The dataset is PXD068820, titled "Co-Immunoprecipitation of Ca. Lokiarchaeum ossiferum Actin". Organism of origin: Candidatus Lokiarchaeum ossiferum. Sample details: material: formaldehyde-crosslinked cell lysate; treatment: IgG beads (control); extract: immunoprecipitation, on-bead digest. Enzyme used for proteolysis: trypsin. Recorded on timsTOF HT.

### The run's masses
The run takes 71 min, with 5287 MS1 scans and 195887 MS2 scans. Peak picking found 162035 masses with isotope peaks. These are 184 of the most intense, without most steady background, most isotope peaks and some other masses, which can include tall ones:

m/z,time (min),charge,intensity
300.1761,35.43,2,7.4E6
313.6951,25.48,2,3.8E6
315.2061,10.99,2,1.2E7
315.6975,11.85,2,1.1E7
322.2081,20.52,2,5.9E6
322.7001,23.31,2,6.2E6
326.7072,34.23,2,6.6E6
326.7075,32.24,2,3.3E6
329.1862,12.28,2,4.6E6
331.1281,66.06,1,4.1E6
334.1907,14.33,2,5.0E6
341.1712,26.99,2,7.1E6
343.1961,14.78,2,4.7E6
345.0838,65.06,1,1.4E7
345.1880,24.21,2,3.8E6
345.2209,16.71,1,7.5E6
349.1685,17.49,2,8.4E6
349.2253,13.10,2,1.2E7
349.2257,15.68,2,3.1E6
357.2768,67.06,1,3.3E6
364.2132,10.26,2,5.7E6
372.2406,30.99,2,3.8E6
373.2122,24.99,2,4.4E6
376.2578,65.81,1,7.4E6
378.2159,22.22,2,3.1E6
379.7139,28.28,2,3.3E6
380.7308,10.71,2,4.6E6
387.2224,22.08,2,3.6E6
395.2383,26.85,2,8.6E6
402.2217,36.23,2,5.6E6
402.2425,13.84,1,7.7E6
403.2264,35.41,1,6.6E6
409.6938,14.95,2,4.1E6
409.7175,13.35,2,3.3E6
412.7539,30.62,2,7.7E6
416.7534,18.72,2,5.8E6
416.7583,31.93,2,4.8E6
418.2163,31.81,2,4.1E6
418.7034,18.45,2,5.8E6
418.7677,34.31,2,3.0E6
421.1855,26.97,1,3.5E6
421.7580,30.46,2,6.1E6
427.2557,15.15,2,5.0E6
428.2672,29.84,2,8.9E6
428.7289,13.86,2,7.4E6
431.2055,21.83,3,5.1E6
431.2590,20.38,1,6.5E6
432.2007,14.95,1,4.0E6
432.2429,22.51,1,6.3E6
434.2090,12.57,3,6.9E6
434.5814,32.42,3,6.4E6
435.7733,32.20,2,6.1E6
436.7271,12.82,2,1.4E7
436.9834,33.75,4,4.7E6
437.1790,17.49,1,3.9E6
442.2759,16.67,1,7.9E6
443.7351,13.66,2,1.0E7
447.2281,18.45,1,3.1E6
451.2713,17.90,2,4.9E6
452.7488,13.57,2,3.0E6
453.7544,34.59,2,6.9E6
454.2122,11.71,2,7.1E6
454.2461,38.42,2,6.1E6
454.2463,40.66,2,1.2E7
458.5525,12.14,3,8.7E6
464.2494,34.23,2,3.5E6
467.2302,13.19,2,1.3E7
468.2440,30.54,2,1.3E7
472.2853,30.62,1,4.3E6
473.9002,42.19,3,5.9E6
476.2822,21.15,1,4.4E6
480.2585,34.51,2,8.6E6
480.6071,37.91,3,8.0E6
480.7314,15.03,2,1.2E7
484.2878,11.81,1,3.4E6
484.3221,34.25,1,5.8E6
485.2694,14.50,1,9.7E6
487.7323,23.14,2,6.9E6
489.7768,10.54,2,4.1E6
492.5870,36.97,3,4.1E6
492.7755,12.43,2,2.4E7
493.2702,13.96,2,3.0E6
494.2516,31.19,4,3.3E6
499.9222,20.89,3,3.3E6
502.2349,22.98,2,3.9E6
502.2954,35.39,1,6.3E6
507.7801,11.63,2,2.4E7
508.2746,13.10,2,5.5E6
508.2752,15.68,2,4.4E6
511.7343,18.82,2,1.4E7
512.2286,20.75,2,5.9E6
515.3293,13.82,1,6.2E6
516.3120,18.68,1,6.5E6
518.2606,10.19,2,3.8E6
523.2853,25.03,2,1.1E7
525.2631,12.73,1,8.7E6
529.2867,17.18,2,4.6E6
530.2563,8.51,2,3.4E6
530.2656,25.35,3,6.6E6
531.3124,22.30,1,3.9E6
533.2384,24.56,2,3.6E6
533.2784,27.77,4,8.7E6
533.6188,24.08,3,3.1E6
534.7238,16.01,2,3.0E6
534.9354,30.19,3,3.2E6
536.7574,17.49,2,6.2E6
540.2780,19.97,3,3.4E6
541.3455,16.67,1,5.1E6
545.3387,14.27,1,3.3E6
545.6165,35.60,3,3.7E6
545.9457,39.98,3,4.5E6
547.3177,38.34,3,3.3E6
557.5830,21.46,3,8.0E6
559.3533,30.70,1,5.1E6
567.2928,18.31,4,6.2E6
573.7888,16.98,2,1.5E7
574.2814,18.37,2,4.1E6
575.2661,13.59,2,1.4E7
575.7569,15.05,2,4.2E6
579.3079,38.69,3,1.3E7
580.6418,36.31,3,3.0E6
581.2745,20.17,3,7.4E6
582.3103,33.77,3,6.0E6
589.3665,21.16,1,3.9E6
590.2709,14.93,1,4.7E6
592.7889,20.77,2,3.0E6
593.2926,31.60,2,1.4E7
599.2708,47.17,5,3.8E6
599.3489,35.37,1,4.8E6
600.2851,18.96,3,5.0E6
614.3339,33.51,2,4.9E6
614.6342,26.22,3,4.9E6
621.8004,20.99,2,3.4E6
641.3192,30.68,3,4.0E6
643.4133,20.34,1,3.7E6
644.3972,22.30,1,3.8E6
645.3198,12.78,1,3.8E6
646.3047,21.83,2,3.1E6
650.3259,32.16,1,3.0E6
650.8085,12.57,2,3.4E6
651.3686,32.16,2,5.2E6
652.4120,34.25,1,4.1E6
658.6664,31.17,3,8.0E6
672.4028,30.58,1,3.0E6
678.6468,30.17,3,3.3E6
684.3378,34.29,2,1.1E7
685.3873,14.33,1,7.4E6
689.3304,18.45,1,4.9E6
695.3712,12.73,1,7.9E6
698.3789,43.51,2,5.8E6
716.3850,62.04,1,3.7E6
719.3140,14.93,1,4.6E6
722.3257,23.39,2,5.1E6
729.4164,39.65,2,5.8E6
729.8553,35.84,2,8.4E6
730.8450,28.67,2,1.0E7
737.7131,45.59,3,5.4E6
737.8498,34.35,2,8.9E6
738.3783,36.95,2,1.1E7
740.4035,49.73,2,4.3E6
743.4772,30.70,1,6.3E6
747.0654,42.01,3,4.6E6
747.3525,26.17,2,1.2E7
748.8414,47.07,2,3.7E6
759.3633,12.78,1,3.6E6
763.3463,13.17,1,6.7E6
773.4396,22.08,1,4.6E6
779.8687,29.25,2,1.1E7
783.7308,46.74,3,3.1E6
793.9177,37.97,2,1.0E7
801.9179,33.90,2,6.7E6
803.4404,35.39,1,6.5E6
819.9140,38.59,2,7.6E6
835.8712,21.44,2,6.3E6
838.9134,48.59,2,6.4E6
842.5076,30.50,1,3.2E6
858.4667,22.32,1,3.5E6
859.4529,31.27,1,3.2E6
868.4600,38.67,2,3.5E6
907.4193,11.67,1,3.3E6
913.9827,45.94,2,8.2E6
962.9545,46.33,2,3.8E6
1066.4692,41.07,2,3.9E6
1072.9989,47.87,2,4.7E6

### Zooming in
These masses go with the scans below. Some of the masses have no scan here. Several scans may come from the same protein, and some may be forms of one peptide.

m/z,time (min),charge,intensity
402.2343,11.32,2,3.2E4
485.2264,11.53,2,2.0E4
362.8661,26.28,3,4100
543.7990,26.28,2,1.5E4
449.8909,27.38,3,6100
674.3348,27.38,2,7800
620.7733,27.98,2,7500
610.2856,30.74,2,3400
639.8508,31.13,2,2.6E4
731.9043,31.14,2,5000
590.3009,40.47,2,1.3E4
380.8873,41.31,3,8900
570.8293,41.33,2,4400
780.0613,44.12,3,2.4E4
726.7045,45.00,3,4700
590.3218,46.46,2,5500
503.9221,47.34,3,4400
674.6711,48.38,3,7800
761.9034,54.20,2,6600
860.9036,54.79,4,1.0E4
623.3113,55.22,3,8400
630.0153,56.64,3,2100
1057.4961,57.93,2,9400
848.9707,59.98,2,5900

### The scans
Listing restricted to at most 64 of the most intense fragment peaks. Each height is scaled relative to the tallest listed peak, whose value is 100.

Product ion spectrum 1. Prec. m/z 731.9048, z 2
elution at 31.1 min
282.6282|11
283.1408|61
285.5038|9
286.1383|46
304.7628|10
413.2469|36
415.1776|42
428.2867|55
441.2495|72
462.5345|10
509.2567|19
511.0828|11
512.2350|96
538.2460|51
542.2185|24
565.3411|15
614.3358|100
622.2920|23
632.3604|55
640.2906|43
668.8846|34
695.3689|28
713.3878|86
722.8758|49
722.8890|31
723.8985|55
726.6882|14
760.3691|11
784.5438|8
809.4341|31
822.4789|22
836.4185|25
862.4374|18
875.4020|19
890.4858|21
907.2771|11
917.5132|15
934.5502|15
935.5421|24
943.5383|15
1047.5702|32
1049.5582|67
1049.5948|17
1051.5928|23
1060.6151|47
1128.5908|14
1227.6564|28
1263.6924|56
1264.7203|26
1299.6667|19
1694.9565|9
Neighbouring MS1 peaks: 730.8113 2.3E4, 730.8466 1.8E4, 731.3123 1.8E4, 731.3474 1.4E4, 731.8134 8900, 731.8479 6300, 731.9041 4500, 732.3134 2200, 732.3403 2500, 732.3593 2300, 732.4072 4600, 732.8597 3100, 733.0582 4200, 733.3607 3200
Match: QATIDLAANHPIAK - 90%
Protein: THUMP domain-containing protein (NEF87_002427, A0ABY6HRJ9)
Marked peaks:
ion	m/z
b12-18^2	614.3358
b5-17	512.2350
b7	713.3878
y10	1049.5582
b3-18	283.1408
y12	1263.6924
y4	428.2867
y12^2	632.3604
p-18^2	722.8890
b7-18	695.3689
b12-18	1227.6564
b10-18^2	509.2567
b13-17	1299.6667
y9-17	917.5132
y5	565.3411
y9	934.5502

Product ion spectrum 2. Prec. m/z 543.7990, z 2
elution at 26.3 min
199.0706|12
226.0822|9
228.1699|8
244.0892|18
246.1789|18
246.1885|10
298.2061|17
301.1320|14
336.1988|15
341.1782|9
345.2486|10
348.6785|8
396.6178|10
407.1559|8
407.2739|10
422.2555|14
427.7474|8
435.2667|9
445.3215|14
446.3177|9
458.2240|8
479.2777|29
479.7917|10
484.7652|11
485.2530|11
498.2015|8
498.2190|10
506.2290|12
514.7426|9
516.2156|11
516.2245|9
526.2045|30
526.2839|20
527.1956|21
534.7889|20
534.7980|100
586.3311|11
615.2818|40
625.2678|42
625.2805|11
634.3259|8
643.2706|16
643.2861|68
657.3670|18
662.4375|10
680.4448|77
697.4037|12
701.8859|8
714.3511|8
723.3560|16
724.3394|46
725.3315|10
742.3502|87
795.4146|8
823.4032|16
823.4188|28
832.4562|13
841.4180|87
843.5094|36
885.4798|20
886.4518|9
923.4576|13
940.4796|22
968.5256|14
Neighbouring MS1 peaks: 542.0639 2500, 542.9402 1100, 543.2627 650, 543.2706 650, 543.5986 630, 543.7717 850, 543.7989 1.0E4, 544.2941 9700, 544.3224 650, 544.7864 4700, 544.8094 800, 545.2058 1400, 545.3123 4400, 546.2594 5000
Match: ENYHVVVVK - 99%
Protein: UDP-glucose 6-dehydrogenase (NEF87_004130, A0ABY6HWD6)
Marked peaks:
ion	m/z
p-18^2	534.7980
b6	742.3502
b7	841.4180
y6	680.4448
b5	643.2861
b6-18	724.3394
b5-18	625.2678
y7	843.5094
b4-18	526.2045
y8^2	479.2777
b8	940.4796
b4-17	527.1956
b2	244.0892
y2	246.1789
b7-18	823.4032
y7^2	422.2555
b8-17	923.4576
b6-17	725.3315
y3	345.2486
HVVV internal	435.2667
b2-18	226.0822
b3	407.1559
y2-18	228.1699
a6	714.3511

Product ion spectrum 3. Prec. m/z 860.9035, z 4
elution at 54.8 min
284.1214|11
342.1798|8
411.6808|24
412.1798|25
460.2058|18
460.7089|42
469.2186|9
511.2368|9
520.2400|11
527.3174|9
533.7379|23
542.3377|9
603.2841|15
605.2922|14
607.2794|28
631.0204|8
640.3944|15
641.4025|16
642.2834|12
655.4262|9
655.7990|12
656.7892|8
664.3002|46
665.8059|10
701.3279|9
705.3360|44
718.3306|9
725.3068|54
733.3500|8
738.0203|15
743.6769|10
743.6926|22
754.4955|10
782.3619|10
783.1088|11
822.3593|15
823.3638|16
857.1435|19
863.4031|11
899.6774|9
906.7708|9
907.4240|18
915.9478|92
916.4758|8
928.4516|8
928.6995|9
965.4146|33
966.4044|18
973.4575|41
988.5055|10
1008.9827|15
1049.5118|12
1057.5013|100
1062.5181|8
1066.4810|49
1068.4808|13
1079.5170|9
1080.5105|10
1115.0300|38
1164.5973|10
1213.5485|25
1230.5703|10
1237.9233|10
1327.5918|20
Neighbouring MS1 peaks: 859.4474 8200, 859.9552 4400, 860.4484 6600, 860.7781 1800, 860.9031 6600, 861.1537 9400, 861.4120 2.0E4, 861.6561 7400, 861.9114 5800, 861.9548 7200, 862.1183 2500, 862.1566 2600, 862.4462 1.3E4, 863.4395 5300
Match: GQIHC[Carbamidomethyl]EPPFFNPADPLNFEAGDQALNHYNK - 90%
Protein: UBC core domain-containing protein (NEF87_003384, A0ABY6HXC4)
Marked peaks:
ion	m/z
y19^2	1057.5013
y16^2	915.9478
b6	725.3068
b9	1066.4810
b11^2	664.3002
y19^3	705.3360
y17^2	973.4575
b10^2	607.2794
b10	1213.5485
b7^2	411.6808
b9^2	533.7379
b11	1327.5918
b8^2	460.2058
y16-17^2	907.4240
y18^2	1008.9827
b7	822.3593
PPF internal	342.1798

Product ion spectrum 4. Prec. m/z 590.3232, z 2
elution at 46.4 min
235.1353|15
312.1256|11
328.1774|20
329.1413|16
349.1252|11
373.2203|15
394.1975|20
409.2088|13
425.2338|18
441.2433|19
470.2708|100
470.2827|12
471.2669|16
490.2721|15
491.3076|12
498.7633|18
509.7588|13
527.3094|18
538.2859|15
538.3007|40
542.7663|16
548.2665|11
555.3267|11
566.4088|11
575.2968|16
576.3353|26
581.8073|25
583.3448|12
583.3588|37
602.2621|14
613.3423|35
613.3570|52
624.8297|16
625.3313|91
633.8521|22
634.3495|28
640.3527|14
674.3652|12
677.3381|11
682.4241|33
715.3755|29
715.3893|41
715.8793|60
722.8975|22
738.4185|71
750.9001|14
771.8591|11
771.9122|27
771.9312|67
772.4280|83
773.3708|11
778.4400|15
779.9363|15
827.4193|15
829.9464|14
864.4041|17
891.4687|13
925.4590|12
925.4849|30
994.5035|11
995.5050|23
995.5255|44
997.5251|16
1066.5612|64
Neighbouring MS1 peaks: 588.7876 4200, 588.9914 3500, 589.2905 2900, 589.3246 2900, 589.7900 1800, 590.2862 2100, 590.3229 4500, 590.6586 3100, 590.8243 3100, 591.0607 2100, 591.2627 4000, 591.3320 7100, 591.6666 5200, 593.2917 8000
Match: IAEQISPFFK - 99%
Protein: Glycerol-3-phosphate dehydrogenase [NAD(P)+] (gpsA, A0ABY6HM83)
Marked peaks:
ion	m/z
y5	625.3313
y6	738.4185
y9	1066.5612
y8	995.5255
y4	538.3007
p-17^2	581.8073
y3	441.2433
y7-17^2	425.2338
b5-17	538.2859

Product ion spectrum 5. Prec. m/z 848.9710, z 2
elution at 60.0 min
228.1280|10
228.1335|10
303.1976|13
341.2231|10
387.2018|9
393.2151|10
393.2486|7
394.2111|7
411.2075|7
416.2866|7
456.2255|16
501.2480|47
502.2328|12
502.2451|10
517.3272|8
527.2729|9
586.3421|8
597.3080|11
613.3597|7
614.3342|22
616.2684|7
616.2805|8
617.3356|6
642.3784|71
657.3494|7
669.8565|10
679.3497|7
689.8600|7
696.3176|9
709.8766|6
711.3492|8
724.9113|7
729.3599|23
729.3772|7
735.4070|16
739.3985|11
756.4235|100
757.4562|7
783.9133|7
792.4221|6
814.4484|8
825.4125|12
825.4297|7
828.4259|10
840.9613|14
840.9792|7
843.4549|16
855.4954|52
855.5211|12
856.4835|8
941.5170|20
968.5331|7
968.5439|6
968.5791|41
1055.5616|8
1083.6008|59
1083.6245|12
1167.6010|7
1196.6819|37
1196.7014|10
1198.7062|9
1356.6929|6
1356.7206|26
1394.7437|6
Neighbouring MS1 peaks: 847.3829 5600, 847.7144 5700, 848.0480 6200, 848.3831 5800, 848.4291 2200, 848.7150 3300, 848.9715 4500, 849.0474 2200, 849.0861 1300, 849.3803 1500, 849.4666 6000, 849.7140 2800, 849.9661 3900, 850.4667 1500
Match: LNIC[Carbamidomethyl]LDLVNPELVGK - 99%
Protein: UBC core domain-containing protein (NEF87_003384, A0ABY6HXC4)
Marked peaks:
ion	m/z
y7	756.4235
y6	642.3784
y10	1083.6008
y8	855.4954
b4	501.2480
y9	968.5791
y11	1196.6819
y12	1356.7206
b6	729.3599
b5	614.3342
b8	941.5170
y13^2	735.4070
y3	303.1976
b7-17	825.4125
IC[Carbamidomethyl]LD internal	502.2328
y7-17	739.3985
b5-17	597.3080
b3	341.2231
b2	228.1335
y12-18^2	669.8565
b9	1055.5616
b6-18	711.3492
a5	586.3421
y4	416.2866
y14-17^2	783.9133
b12	1394.7437
y14^2	792.4221

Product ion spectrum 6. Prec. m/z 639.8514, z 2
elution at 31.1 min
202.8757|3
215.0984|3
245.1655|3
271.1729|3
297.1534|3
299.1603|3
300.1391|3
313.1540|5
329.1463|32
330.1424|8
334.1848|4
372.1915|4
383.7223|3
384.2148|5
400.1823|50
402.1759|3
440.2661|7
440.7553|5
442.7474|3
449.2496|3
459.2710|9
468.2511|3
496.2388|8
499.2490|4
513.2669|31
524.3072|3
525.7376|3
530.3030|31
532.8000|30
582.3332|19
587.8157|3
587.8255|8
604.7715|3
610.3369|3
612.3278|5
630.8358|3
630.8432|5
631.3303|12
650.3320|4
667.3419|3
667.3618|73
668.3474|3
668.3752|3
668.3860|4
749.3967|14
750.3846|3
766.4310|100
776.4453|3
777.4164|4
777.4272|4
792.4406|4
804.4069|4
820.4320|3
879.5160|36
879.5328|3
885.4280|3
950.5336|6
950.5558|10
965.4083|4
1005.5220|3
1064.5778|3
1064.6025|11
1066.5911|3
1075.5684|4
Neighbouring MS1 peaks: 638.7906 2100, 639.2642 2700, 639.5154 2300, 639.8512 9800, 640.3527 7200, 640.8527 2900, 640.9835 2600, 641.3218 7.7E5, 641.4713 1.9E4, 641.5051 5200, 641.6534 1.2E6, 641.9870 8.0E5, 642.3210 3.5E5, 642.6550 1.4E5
Match: DVNAIVHAGQVR - 99%
Protein: UDP-glucose 6-dehydrogenase (NEF87_004130, A0ABY6HWD6)
Marked peaks:
ion	m/z
y7	766.4310
y6	667.3618
b4	400.1823
y8	879.5160
b3	329.1463
b5	513.2669
y5	530.3030
y10^2	532.8000
y11^2	582.3332
b7	749.3967
p-17^2	631.3303
y10	1064.6025
y9	950.5558
y4	459.2710
b5-17	496.2388
y8^2	440.2661
p-18^2	630.8432
b6	612.3278
y6-17	650.3320
a8	792.4406
y6^2	334.1848
b2	215.0984
y7^2	383.7223
b8	820.4320
b10	1005.5220

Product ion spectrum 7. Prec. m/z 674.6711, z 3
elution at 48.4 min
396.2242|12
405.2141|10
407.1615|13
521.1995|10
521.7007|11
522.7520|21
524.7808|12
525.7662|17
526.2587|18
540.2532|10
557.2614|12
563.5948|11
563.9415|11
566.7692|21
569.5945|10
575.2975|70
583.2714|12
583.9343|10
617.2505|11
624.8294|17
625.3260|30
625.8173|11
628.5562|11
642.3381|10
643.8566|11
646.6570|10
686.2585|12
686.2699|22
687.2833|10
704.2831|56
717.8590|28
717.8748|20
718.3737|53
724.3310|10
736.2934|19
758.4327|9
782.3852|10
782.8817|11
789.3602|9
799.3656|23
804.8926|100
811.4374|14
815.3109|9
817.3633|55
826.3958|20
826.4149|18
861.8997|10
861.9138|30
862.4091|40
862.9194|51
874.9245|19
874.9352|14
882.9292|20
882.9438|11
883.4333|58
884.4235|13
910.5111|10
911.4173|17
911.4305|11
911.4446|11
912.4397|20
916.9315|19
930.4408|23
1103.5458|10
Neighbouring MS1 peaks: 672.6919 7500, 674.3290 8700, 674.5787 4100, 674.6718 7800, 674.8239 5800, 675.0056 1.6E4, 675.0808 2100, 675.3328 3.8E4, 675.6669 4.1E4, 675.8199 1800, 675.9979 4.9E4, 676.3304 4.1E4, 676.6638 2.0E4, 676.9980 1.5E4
Match: SLVNPDDYAHVYALGYPK - 90%
Protein: UDP-glucose 6-dehydrogenase (NEF87_004130, A0ABY6HWD6)
Marked peaks:
ion	m/z
y14^2	804.8926
y15^2 iso1	862.4091
y15^2	861.9138
y7	811.4374
b4-18	396.2242
y16^2	911.4446
y8	910.5111

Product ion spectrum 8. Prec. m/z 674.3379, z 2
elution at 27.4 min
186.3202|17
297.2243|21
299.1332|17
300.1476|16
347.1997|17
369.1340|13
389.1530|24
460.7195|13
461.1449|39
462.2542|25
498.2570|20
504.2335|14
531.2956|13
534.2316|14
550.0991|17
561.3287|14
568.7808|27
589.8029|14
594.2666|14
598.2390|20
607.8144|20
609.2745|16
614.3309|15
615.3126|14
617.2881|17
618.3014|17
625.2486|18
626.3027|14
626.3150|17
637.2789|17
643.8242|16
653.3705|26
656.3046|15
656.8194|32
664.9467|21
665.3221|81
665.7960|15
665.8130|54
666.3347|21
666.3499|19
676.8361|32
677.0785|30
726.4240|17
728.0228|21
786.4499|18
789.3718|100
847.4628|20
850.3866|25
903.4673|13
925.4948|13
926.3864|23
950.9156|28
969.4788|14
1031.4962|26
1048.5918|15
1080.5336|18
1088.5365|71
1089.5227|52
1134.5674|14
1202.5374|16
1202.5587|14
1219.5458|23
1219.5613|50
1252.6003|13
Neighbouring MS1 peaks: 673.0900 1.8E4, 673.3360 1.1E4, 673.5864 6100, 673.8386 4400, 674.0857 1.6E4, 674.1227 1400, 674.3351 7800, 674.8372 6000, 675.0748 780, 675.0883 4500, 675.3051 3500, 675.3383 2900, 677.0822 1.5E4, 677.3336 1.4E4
Match: KMGELYQSYTK - 99%
Protein: Chromosome partition protein Smc (NEF87_002546, A0ABY6HUL0)
Marked peaks:
ion	m/z
y6	789.3718
p-18^2	665.3221
y9	1088.5365
p-17^2	665.8130
y10	1219.5613
y8	1031.4962
y4	498.2570
y5	626.3150
y10-17	1202.5374
b8-17^2	460.7195

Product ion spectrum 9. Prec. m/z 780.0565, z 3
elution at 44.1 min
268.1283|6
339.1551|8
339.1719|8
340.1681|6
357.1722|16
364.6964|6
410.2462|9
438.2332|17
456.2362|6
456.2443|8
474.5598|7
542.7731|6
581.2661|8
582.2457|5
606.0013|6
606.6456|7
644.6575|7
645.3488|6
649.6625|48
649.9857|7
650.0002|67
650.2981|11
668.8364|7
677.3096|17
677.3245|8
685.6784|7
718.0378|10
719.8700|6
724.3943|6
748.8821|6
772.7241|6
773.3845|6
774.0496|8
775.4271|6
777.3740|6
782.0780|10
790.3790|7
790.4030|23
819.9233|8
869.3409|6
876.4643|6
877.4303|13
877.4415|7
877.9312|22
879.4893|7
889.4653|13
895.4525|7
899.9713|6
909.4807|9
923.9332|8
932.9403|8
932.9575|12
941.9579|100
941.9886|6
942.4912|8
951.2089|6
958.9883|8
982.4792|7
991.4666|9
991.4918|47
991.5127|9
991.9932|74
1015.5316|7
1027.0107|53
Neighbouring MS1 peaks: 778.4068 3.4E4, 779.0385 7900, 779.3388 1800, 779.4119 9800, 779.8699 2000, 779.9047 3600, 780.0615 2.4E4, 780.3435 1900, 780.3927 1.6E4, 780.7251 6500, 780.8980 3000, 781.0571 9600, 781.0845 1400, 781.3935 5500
Match: EGVAVEDSIHPDSIVLGTQDEK - 90%
Protein: UDP-glucose 6-dehydrogenase (NEF87_004130, A0ABY6HWD6)
Marked peaks:
ion	m/z
y17^2	941.9579
y18^2 iso1	991.9932
y19^2	1027.0107
y18^2	991.4918
y7	790.4030
y16^2 iso1	877.9312
b5-18	438.2332
y6	677.3096
b4	357.1722
y16^2	877.4303
y8	889.4653
y17-18^2	932.9575
b5	456.2443
y6^2	339.1551
b4-18	339.1719
y15^2	819.9233
p-18^3	774.0496
y18-18^2	982.4792
y13^2	719.8700
b3-18	268.1283

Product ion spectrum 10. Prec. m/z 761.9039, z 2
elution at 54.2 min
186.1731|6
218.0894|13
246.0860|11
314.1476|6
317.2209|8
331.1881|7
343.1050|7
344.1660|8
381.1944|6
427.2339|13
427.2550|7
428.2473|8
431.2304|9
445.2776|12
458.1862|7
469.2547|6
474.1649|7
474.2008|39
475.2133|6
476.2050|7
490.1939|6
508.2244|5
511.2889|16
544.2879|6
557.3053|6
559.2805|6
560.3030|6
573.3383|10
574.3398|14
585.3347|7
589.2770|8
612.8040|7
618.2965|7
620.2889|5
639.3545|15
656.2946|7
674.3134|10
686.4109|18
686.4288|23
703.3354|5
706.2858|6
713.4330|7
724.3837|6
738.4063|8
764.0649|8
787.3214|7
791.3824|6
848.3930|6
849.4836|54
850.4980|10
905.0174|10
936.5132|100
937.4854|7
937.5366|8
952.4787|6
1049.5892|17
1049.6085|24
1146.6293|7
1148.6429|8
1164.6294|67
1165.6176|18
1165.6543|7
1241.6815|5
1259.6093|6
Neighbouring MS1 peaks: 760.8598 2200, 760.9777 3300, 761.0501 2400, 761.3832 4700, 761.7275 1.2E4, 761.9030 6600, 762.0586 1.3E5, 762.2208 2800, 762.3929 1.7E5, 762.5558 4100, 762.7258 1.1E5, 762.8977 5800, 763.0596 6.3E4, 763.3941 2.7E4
Match: GGMIDLSYIQQVAK - 99%
Protein: UDP-glucose 6-dehydrogenase (NEF87_004130, A0ABY6HWD6)
Marked peaks:
ion	m/z
y8	936.5132
y10	1164.6294
y7	849.4836
b5	474.2008
y9	1049.6085
y6	686.4109
y11^2	639.3545
y4	445.2776
b3	246.0860
b7	674.3134
y5	573.3383
y3	317.2209
y4-17	428.2473
y10-18	1146.6293
b7-18	656.2946
y13-18^2	724.3837

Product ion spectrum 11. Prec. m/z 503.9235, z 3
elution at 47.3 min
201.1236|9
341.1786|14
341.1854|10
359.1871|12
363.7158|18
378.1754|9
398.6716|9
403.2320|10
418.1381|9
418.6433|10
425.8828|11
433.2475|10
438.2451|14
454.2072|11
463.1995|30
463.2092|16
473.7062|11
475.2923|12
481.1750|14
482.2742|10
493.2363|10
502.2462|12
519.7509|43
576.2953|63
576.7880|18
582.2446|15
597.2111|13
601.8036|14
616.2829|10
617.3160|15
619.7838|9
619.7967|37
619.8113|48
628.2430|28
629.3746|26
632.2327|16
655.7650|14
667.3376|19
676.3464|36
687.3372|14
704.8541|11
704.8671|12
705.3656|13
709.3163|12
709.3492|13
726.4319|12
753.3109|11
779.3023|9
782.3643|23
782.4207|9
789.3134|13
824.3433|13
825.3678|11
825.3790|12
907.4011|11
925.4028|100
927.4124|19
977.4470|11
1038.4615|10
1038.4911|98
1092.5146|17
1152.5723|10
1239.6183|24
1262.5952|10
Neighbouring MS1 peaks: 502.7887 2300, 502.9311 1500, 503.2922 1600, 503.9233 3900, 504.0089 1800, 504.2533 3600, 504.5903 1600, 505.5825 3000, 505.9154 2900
Match: TGISILTDHDYFK - 99%
Protein: THUMP domain-containing protein (NEF87_002427, A0ABY6HRJ9)
Marked peaks:
ion	m/z
y7	925.4028
y8	1038.4911
y9^2	576.2953
y10^2	619.8113
y8^2	519.7509
y11^2	676.3464
y11-18^2	667.3376
y7^2	463.2092
b4-18	341.1786
y6	824.3433
b4	359.1871
y5	709.3163
y7-18^2	454.2072
y12^2	704.8541
y7-18	907.4011
IS internal	201.1236

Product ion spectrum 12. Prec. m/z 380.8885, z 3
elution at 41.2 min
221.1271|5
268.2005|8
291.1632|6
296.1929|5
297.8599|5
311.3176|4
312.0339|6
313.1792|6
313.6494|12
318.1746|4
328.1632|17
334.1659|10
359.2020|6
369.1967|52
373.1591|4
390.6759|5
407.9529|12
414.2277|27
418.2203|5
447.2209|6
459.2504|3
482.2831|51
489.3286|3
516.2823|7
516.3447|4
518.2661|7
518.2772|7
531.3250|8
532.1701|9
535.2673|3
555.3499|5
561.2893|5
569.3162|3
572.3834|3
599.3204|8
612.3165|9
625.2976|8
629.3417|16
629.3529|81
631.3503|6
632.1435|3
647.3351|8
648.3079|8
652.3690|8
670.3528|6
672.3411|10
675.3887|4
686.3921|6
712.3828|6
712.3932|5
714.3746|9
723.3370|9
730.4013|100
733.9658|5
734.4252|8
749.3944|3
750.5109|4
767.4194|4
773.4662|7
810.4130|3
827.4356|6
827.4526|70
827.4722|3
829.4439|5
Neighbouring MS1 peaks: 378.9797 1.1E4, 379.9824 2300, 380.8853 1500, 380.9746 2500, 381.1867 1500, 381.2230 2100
Match: ITVPTFIGHR - 90%
Protein: UDP-glucose 6-dehydrogenase (NEF87_004130, A0ABY6HWD6)
Marked peaks:
ion	m/z
y6	730.4013
y5	629.3529
y7	827.4526
y3	369.1967
y4	482.2831
y7^2	414.2277
y5-17	612.3165
PTFIG internal	516.2823
b3-18	296.1929
y6-18	712.3932

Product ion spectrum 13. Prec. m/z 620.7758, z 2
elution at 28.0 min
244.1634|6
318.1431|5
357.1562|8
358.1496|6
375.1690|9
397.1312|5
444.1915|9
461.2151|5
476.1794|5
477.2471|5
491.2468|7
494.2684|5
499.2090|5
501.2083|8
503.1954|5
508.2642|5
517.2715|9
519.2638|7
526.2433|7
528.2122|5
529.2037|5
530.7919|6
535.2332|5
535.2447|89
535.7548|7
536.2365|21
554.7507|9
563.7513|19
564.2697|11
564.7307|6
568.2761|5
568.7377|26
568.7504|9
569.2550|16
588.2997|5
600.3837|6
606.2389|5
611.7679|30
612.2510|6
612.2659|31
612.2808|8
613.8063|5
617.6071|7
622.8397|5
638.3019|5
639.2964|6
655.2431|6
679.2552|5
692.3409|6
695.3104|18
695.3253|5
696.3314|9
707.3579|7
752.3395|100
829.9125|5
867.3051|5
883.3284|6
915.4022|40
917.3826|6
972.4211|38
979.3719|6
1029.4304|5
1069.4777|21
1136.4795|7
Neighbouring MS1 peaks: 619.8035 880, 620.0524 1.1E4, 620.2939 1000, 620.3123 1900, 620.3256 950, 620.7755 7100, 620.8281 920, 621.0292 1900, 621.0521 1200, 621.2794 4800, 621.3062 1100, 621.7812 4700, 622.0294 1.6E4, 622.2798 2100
Match: NGPGYGGSC[Carbamidomethyl]FPK - 99%
Protein: UDP-glucose 6-dehydrogenase (NEF87_004130, A0ABY6HWD6)
Marked peaks:
ion	m/z
y7	752.3395
y10^2	535.2447
y8	915.4022
y9	972.4211
p-17^2	612.2659
p-18^2	611.7679
y10	1069.4777
y11^2	563.7513
GPGY internal	375.1690
y11-18^2	554.7507
y10-18^2	526.2433
b10-18	979.3719
y2	244.1634
y5	638.3019
b6-17	529.2037
y6	695.3253
PGY internal	318.1431
b6-18	528.2122

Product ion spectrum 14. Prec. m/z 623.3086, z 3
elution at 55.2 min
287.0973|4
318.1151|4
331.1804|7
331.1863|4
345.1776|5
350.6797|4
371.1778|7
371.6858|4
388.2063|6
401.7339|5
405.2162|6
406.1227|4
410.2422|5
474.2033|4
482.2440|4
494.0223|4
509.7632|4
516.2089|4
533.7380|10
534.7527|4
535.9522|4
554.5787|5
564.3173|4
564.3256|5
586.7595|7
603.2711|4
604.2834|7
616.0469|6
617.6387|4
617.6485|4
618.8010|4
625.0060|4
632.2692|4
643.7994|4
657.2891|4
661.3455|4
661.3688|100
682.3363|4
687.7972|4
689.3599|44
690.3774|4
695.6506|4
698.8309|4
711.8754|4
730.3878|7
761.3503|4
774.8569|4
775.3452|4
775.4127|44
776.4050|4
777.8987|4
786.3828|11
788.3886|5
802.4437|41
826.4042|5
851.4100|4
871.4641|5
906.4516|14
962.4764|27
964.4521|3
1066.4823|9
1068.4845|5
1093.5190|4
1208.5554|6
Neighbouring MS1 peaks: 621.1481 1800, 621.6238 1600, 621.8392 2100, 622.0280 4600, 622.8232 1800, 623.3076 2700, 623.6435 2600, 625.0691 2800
Match: KAGIDFGLC[Carbamidomethyl]MNPEFLR - 90%
Protein: UDP-glucose 6-dehydrogenase (NEF87_004130, A0ABY6HWD6)
Marked peaks:
ion	m/z
y5	661.3688
y6	775.4127
b7	689.3599
b8	802.4437
b9	962.4764
y7	906.4516
y8^2	533.7380
y8	1066.4823
b11^2	604.2834
y6^2	388.2063
b8^2	401.7339
y5^2	331.1863
C[Carbamidomethyl]MN internal	406.1227
p-17^3	617.6387
y10^2	618.8010
y4	564.3173
b10	1093.5190
b12-18^2	643.7994

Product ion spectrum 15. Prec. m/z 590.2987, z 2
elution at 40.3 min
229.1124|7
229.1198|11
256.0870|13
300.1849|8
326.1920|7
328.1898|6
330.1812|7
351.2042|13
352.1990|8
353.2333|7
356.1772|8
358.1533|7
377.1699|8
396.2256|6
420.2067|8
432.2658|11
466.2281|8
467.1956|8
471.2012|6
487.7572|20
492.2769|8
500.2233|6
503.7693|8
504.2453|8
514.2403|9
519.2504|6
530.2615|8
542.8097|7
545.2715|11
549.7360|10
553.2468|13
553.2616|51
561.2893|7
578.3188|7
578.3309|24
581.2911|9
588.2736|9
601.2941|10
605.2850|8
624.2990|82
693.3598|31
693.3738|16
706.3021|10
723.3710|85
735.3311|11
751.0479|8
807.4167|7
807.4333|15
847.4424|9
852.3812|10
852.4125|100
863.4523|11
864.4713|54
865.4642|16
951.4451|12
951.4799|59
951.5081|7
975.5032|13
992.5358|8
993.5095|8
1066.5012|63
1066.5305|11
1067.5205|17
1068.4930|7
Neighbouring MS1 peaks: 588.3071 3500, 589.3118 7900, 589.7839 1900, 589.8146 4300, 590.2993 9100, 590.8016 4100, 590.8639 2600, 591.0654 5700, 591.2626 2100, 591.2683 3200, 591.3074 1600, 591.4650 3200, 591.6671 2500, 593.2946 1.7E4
Match: IDVEVASDFGK - 99%
Protein: Chromosome partition protein Smc (NEF87_002546, A0ABY6HUL0)
Marked peaks:
ion	m/z
y8	852.4125
y7	723.3710
y6	624.2990
y10	1066.5012
y9	951.4799
y5	553.2616
y3	351.2042
b2	229.1198
p-18^2	581.2911
y4	466.2281
b3	328.1898

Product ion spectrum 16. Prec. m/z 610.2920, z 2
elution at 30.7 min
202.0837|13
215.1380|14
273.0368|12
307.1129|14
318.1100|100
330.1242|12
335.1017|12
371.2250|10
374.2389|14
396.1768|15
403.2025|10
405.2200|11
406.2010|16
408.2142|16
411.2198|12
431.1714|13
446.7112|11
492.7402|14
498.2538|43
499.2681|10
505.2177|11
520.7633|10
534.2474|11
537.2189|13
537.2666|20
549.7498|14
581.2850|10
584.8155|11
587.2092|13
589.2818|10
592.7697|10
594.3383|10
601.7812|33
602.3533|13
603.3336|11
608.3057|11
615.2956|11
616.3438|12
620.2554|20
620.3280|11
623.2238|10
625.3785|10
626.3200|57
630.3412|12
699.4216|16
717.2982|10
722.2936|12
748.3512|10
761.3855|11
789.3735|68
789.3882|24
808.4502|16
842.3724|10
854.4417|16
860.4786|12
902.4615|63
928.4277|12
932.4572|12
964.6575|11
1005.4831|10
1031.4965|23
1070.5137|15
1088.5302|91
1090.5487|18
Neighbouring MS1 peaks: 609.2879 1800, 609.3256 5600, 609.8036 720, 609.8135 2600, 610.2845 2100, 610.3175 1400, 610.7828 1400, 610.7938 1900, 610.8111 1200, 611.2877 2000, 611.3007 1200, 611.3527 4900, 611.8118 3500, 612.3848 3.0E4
Relative to scan 8, this peptide measures about 128.09 Da lighter. Recurring here: that scan's y4, y5, y6, y8 and y9.
Match: MGELYQSYTK - 99%
Protein: Chromosome partition protein Smc (NEF87_002546, A0ABY6HUL0)
Marked peaks:
ion	m/z
b3	318.1100
y9	1088.5302
y6	789.3735
y7	902.4615
y5	626.3200
y4	498.2538
p-17^2	601.7812
y8	1031.4965
y9-18	1070.5137
y3	411.2198
y5-18	608.3057

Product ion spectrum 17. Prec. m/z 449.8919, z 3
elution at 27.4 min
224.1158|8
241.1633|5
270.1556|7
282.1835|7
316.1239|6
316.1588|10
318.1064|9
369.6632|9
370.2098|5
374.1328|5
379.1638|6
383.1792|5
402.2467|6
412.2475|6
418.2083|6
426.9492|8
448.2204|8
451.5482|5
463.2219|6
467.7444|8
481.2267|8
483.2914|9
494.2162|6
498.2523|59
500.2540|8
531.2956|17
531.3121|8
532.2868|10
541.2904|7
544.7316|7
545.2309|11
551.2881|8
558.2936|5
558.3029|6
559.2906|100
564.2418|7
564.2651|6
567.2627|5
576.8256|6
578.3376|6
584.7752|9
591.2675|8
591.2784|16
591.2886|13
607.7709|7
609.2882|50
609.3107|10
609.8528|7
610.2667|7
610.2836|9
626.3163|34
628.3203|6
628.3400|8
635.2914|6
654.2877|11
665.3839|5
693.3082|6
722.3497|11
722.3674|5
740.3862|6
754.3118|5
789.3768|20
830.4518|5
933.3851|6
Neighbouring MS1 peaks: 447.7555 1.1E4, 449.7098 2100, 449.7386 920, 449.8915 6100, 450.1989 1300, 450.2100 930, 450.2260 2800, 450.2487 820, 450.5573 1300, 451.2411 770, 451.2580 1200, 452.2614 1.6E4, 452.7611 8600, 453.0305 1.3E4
The same neutral mass as scan 8, in a different charge state and at about the same time. The peaks in common include that scan's y4, y5 and y6.
Match: KMGELYQSYTK - 90%
Protein: Chromosome partition protein Smc (NEF87_002546, A0ABY6HUL0)
Marked peaks:
ion	m/z
b5	559.2906
y4	498.2523
y5-17	609.2882
y5	626.3163
y6	789.3768
a5	531.2956
b6	722.3497
y10^2	610.2836
y4-17	481.2267

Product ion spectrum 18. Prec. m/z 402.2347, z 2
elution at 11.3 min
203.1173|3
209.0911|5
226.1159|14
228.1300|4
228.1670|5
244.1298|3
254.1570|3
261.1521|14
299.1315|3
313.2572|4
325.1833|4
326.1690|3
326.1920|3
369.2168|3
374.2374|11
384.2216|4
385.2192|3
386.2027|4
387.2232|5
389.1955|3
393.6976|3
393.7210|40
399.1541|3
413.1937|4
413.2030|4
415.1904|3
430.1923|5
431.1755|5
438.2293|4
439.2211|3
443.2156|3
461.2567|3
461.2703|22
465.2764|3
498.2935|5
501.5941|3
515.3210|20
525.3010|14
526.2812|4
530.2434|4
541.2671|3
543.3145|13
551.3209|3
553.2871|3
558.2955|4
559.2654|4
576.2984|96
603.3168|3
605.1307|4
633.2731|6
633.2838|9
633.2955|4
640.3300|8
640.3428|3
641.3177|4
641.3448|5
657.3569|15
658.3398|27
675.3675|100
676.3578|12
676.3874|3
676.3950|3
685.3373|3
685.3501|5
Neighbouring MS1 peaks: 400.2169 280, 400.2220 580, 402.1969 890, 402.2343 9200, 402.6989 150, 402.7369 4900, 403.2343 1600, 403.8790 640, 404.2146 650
Match: KVDSLNK - 99%
Protein: UDP-glucose 6-dehydrogenase (NEF87_004130, A0ABY6HWD6)
Marked peaks:
ion	m/z
y6	675.3675
y5	576.2984
p-17^2	393.7210
y6-17	658.3398
y4	461.2703
a5	515.3210
b6	657.3569
y2	261.1521
b5-18	525.3010
b5	543.3145
y3	374.2374
b6-17	640.3300
b2	228.1670
DSLN internal	430.1923
b3-18	325.1833
b5-17	526.2812
y5-17	559.2654
y5-18	558.2955
b4-17	413.2030
b3-17	326.1690
y2-17	244.1298

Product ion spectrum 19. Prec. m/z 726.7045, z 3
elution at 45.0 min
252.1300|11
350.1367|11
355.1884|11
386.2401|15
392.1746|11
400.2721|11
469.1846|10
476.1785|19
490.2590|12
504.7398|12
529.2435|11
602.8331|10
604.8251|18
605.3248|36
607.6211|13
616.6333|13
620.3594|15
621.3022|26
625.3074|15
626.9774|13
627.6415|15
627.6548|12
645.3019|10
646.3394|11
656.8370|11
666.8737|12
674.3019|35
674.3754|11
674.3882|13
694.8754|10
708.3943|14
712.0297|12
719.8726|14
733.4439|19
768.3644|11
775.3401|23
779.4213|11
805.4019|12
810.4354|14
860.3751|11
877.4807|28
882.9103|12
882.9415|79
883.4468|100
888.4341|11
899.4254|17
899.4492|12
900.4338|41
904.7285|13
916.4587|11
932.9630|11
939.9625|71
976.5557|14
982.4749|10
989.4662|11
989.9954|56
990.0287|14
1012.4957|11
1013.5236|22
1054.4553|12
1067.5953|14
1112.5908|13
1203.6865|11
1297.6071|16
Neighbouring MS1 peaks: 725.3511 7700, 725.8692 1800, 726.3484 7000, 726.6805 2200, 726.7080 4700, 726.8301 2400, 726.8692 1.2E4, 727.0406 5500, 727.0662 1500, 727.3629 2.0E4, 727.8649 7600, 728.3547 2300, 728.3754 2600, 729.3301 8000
Match: SLVNPDDYAHVYALGYPKR - 90%
Protein: UDP-glucose 6-dehydrogenase (NEF87_004130, A0ABY6HWD6)
Marked peaks:
ion	m/z
y15^2 iso1	883.4468
y15^2	882.9415
y16^2	939.9625
y6	733.4439
y5	620.3594
y10	1203.6865
y3	400.2721

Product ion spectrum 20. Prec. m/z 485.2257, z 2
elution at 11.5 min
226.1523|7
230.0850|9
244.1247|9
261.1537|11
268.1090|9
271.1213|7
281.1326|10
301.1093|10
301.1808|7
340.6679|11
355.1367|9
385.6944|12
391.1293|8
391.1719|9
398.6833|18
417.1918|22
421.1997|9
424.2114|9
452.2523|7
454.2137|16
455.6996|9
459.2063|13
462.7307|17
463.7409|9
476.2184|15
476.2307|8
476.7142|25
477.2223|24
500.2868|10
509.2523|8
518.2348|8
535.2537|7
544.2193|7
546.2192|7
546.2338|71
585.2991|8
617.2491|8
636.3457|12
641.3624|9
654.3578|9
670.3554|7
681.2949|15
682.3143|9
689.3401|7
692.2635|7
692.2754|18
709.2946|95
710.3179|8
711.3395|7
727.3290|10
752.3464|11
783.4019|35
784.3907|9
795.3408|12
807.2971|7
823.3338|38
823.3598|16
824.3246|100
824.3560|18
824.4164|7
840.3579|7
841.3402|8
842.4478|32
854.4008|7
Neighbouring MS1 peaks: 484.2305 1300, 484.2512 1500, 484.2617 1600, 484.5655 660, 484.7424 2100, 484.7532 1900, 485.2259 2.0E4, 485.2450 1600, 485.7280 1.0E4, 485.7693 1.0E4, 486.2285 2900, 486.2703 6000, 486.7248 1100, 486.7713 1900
Match: RMEEYNK - 95%
Protein: Chromosome partition protein Smc (NEF87_002546, A0ABY6HUL0)
Marked peaks:
ion	m/z
b5	709.2946
b4	546.2338
b6	823.3338
p-17^2	476.7142
b3	417.1918
b5-17	692.2754
p-18^2	476.2184
a5	681.2949
y6-18	795.3408
y2	261.1537
y3	424.2114
y5	682.3143
y2-17	244.1247
a4	518.2348
b2-17	271.1213
y4-18	535.2537

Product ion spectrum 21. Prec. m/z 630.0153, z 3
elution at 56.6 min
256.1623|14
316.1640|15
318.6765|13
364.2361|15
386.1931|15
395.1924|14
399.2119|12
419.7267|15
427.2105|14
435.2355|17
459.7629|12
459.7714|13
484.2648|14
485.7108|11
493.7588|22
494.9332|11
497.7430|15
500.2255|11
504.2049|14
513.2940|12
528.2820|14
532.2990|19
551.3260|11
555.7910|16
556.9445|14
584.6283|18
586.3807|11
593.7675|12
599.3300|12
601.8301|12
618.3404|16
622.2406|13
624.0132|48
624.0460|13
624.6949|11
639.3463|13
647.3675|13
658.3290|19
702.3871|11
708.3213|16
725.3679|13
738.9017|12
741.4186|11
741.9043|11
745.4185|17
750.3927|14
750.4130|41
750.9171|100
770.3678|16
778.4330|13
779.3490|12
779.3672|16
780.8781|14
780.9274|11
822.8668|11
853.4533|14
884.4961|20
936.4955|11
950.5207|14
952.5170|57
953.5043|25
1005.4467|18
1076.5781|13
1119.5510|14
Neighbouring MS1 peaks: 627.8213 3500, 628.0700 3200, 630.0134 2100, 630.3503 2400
Match: QFLPSIHLSSNLVAFSK - 90%
Protein: Glycerol-3-phosphate dehydrogenase [NAD(P)+] (gpsA, A0ABY6HM83)
Marked peaks:
ion	m/z
y9	952.5170
p-18^3	624.0132
y14^2	750.4130
PSIH internal	435.2355
b14-18^2	745.4185
b10^2	555.7910
IHL internal	364.2361
y6-17	647.3675
y7	778.4330
y11^2	601.8301
b8-18^2	459.7629
y14-18^2	741.4186
y14-17^2	741.9043
y5	551.3260

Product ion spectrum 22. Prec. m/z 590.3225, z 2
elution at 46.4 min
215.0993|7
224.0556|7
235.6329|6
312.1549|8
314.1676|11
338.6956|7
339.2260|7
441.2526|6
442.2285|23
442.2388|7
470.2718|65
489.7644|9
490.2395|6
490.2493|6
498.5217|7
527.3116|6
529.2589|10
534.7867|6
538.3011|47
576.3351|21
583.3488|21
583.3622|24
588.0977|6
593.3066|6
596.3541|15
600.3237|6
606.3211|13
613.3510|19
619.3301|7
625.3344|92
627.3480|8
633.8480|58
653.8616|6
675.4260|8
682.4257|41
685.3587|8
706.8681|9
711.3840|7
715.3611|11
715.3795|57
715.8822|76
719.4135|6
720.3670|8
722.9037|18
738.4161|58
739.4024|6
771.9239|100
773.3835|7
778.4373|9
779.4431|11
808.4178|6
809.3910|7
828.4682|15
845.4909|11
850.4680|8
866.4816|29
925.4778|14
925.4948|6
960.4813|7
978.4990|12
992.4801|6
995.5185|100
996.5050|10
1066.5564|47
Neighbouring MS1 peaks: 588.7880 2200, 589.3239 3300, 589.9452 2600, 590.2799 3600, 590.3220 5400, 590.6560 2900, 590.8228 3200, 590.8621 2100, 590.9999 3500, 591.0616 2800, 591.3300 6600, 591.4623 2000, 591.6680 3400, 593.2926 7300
Same precursor as scan 4 and at about the same time. Recurring here: that scan's y3, y4, y5, y6, y8 and y9.
Match: IAEQISPFFK - 99%
Protein: Glycerol-3-phosphate dehydrogenase [NAD(P)+] (gpsA, A0ABY6HM83)
Marked peaks:
ion	m/z
y8	995.5185
y5	625.3344
y6	738.4161
y9	1066.5564
y4	538.3011
y7	866.4816
b4	442.2285
y8-17	978.4990
b3	314.1676
y3	441.2526
b7	739.4024

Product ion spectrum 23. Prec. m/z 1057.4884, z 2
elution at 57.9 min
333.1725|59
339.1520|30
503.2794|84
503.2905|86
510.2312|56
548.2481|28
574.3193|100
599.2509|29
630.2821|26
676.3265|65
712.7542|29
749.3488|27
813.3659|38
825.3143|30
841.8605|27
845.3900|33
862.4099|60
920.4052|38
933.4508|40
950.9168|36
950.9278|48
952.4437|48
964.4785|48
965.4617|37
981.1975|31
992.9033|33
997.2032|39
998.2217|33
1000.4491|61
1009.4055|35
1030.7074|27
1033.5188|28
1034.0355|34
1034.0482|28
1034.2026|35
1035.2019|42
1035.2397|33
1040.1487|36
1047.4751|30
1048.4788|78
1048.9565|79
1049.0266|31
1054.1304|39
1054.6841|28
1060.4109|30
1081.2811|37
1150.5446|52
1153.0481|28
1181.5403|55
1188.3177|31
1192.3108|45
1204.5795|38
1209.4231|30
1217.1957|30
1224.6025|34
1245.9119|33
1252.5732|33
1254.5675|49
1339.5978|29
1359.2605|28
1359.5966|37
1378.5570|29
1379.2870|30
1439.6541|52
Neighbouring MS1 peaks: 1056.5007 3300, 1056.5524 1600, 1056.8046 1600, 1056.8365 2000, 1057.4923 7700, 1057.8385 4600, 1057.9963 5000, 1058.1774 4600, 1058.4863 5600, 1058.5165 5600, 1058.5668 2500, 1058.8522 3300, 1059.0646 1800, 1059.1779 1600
Match: ITFANEWANFC[Carbamidomethyl]DAAGIDAK - 90%
Protein: UDP-glucose 6-dehydrogenase (NEF87_004130, A0ABY6HWD6)
Marked peaks:
ion	m/z
y6	574.3193
y5	503.2794
p-17^2	1048.9565
p-18^2	1048.4788
b6	676.3265
b7	862.4099
y3	333.1725
y11	1181.5403
b8	933.4508
y9	920.4052
b7-17	845.3900
y12	1252.5732
b9	1047.4751

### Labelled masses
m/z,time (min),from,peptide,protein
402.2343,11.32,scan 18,KVDSLNK,UDP-glucose 6-dehydrogenase (A0ABY6HWD6)
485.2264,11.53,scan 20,RMEEYNK,Chromosome partition protein Smc (A0ABY6HUL0)
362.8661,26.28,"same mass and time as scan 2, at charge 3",ENYHVVVVK,UDP-glucose 6-dehydrogenase (A0ABY6HWD6)
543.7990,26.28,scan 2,ENYHVVVVK,UDP-glucose 6-dehydrogenase (A0ABY6HWD6)
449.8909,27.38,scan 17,KMGELYQSYTK,Chromosome partition protein Smc (A0ABY6HUL0)
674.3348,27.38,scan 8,KMGELYQSYTK,Chromosome partition protein Smc (A0ABY6HUL0)
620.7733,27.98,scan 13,NGPGYGGSC[Carbamidomethyl]FPK,UDP-glucose 6-dehydrogenase (A0ABY6HWD6)
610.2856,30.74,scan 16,MGELYQSYTK,Chromosome partition protein Smc (A0ABY6HUL0)
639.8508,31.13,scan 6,DVNAIVHAGQVR,UDP-glucose 6-dehydrogenase (A0ABY6HWD6)
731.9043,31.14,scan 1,QATIDLAANHPIAK,THUMP domain-containing protein (A0ABY6HRJ9)
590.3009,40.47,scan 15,IDVEVASDFGK,Chromosome partition protein Smc (A0ABY6HUL0)
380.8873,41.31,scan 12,ITVPTFIGHR,UDP-glucose 6-dehydrogenase (A0ABY6HWD6)
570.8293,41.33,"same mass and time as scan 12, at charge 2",ITVPTFIGHR,UDP-glucose 6-dehydrogenase (A0ABY6HWD6)
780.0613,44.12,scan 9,EGVAVEDSIHPDSIVLGTQDEK,UDP-glucose 6-dehydrogenase (A0ABY6HWD6)
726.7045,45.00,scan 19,SLVNPDDYAHVYALGYPKR,UDP-glucose 6-dehydrogenase (A0ABY6HWD6)
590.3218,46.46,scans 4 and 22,IAEQISPFFK,gpsA
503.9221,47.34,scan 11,TGISILTDHDYFK,THUMP domain-containing protein (A0ABY6HRJ9)
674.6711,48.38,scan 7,SLVNPDDYAHVYALGYPK,UDP-glucose 6-dehydrogenase (A0ABY6HWD6)
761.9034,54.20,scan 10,GGMIDLSYIQQVAK,UDP-glucose 6-dehydrogenase (A0ABY6HWD6)
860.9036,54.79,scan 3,GQIHC[Carbamidomethyl]EPPFFNPADPLNFEAGDQALNHYNK,UBC core domain-containing protein (A0ABY6HXC4)
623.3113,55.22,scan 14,KAGIDFGLC[Carbamidomethyl]MNPEFLR,UDP-glucose 6-dehydrogenase (A0ABY6HWD6)
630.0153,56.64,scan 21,QFLPSIHLSSNLVAFSK,gpsA
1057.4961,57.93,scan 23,ITFANEWANFC[Carbamidomethyl]DAAGIDAK,UDP-glucose 6-dehydrogenase (A0ABY6HWD6)
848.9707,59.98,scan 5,LNIC[Carbamidomethyl]LDLVNPELVGK,UBC core domain-containing protein (A0ABY6HXC4)

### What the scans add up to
- Scans 1 and 11: 2 peptides of THUMP domain-containing protein (NEF87_002427, A0ABY6HRJ9). These scans cover residues 94-107 and 159-171 of its 176 residues.
- Scans 2, 6, 7, 9, 10, 12, 13, 14, 18, 19 and 23: 11 peptides of UDP-glucose 6-dehydrogenase (NEF87_004130, A0ABY6HWD6). These scans cover residues 35-41, 91-104, 114-122, 145-182, 222-240, 259-282 and 407-435 of its 435 residues.
- Scans 3 and 5: 2 peptides of UBC core domain-containing protein (NEF87_003384, A0ABY6HXC4). These scans cover residues 93-107 and 132-161 of its 176 residues.
- Scans 4, 21 and 22: 2 peptides of Glycerol-3-phosphate dehydrogenase [NAD(P)+] (gpsA, A0ABY6HM83). These scans cover residues 49-65 and 88-97 of its 330 residues.
- Scans 8, 15, 16, 17 and 20: 4 peptides of Chromosome partition protein Smc (NEF87_002546, A0ABY6HUL0). These scans cover residues 15-25, 39-49 and 118-124 of its 206 residues.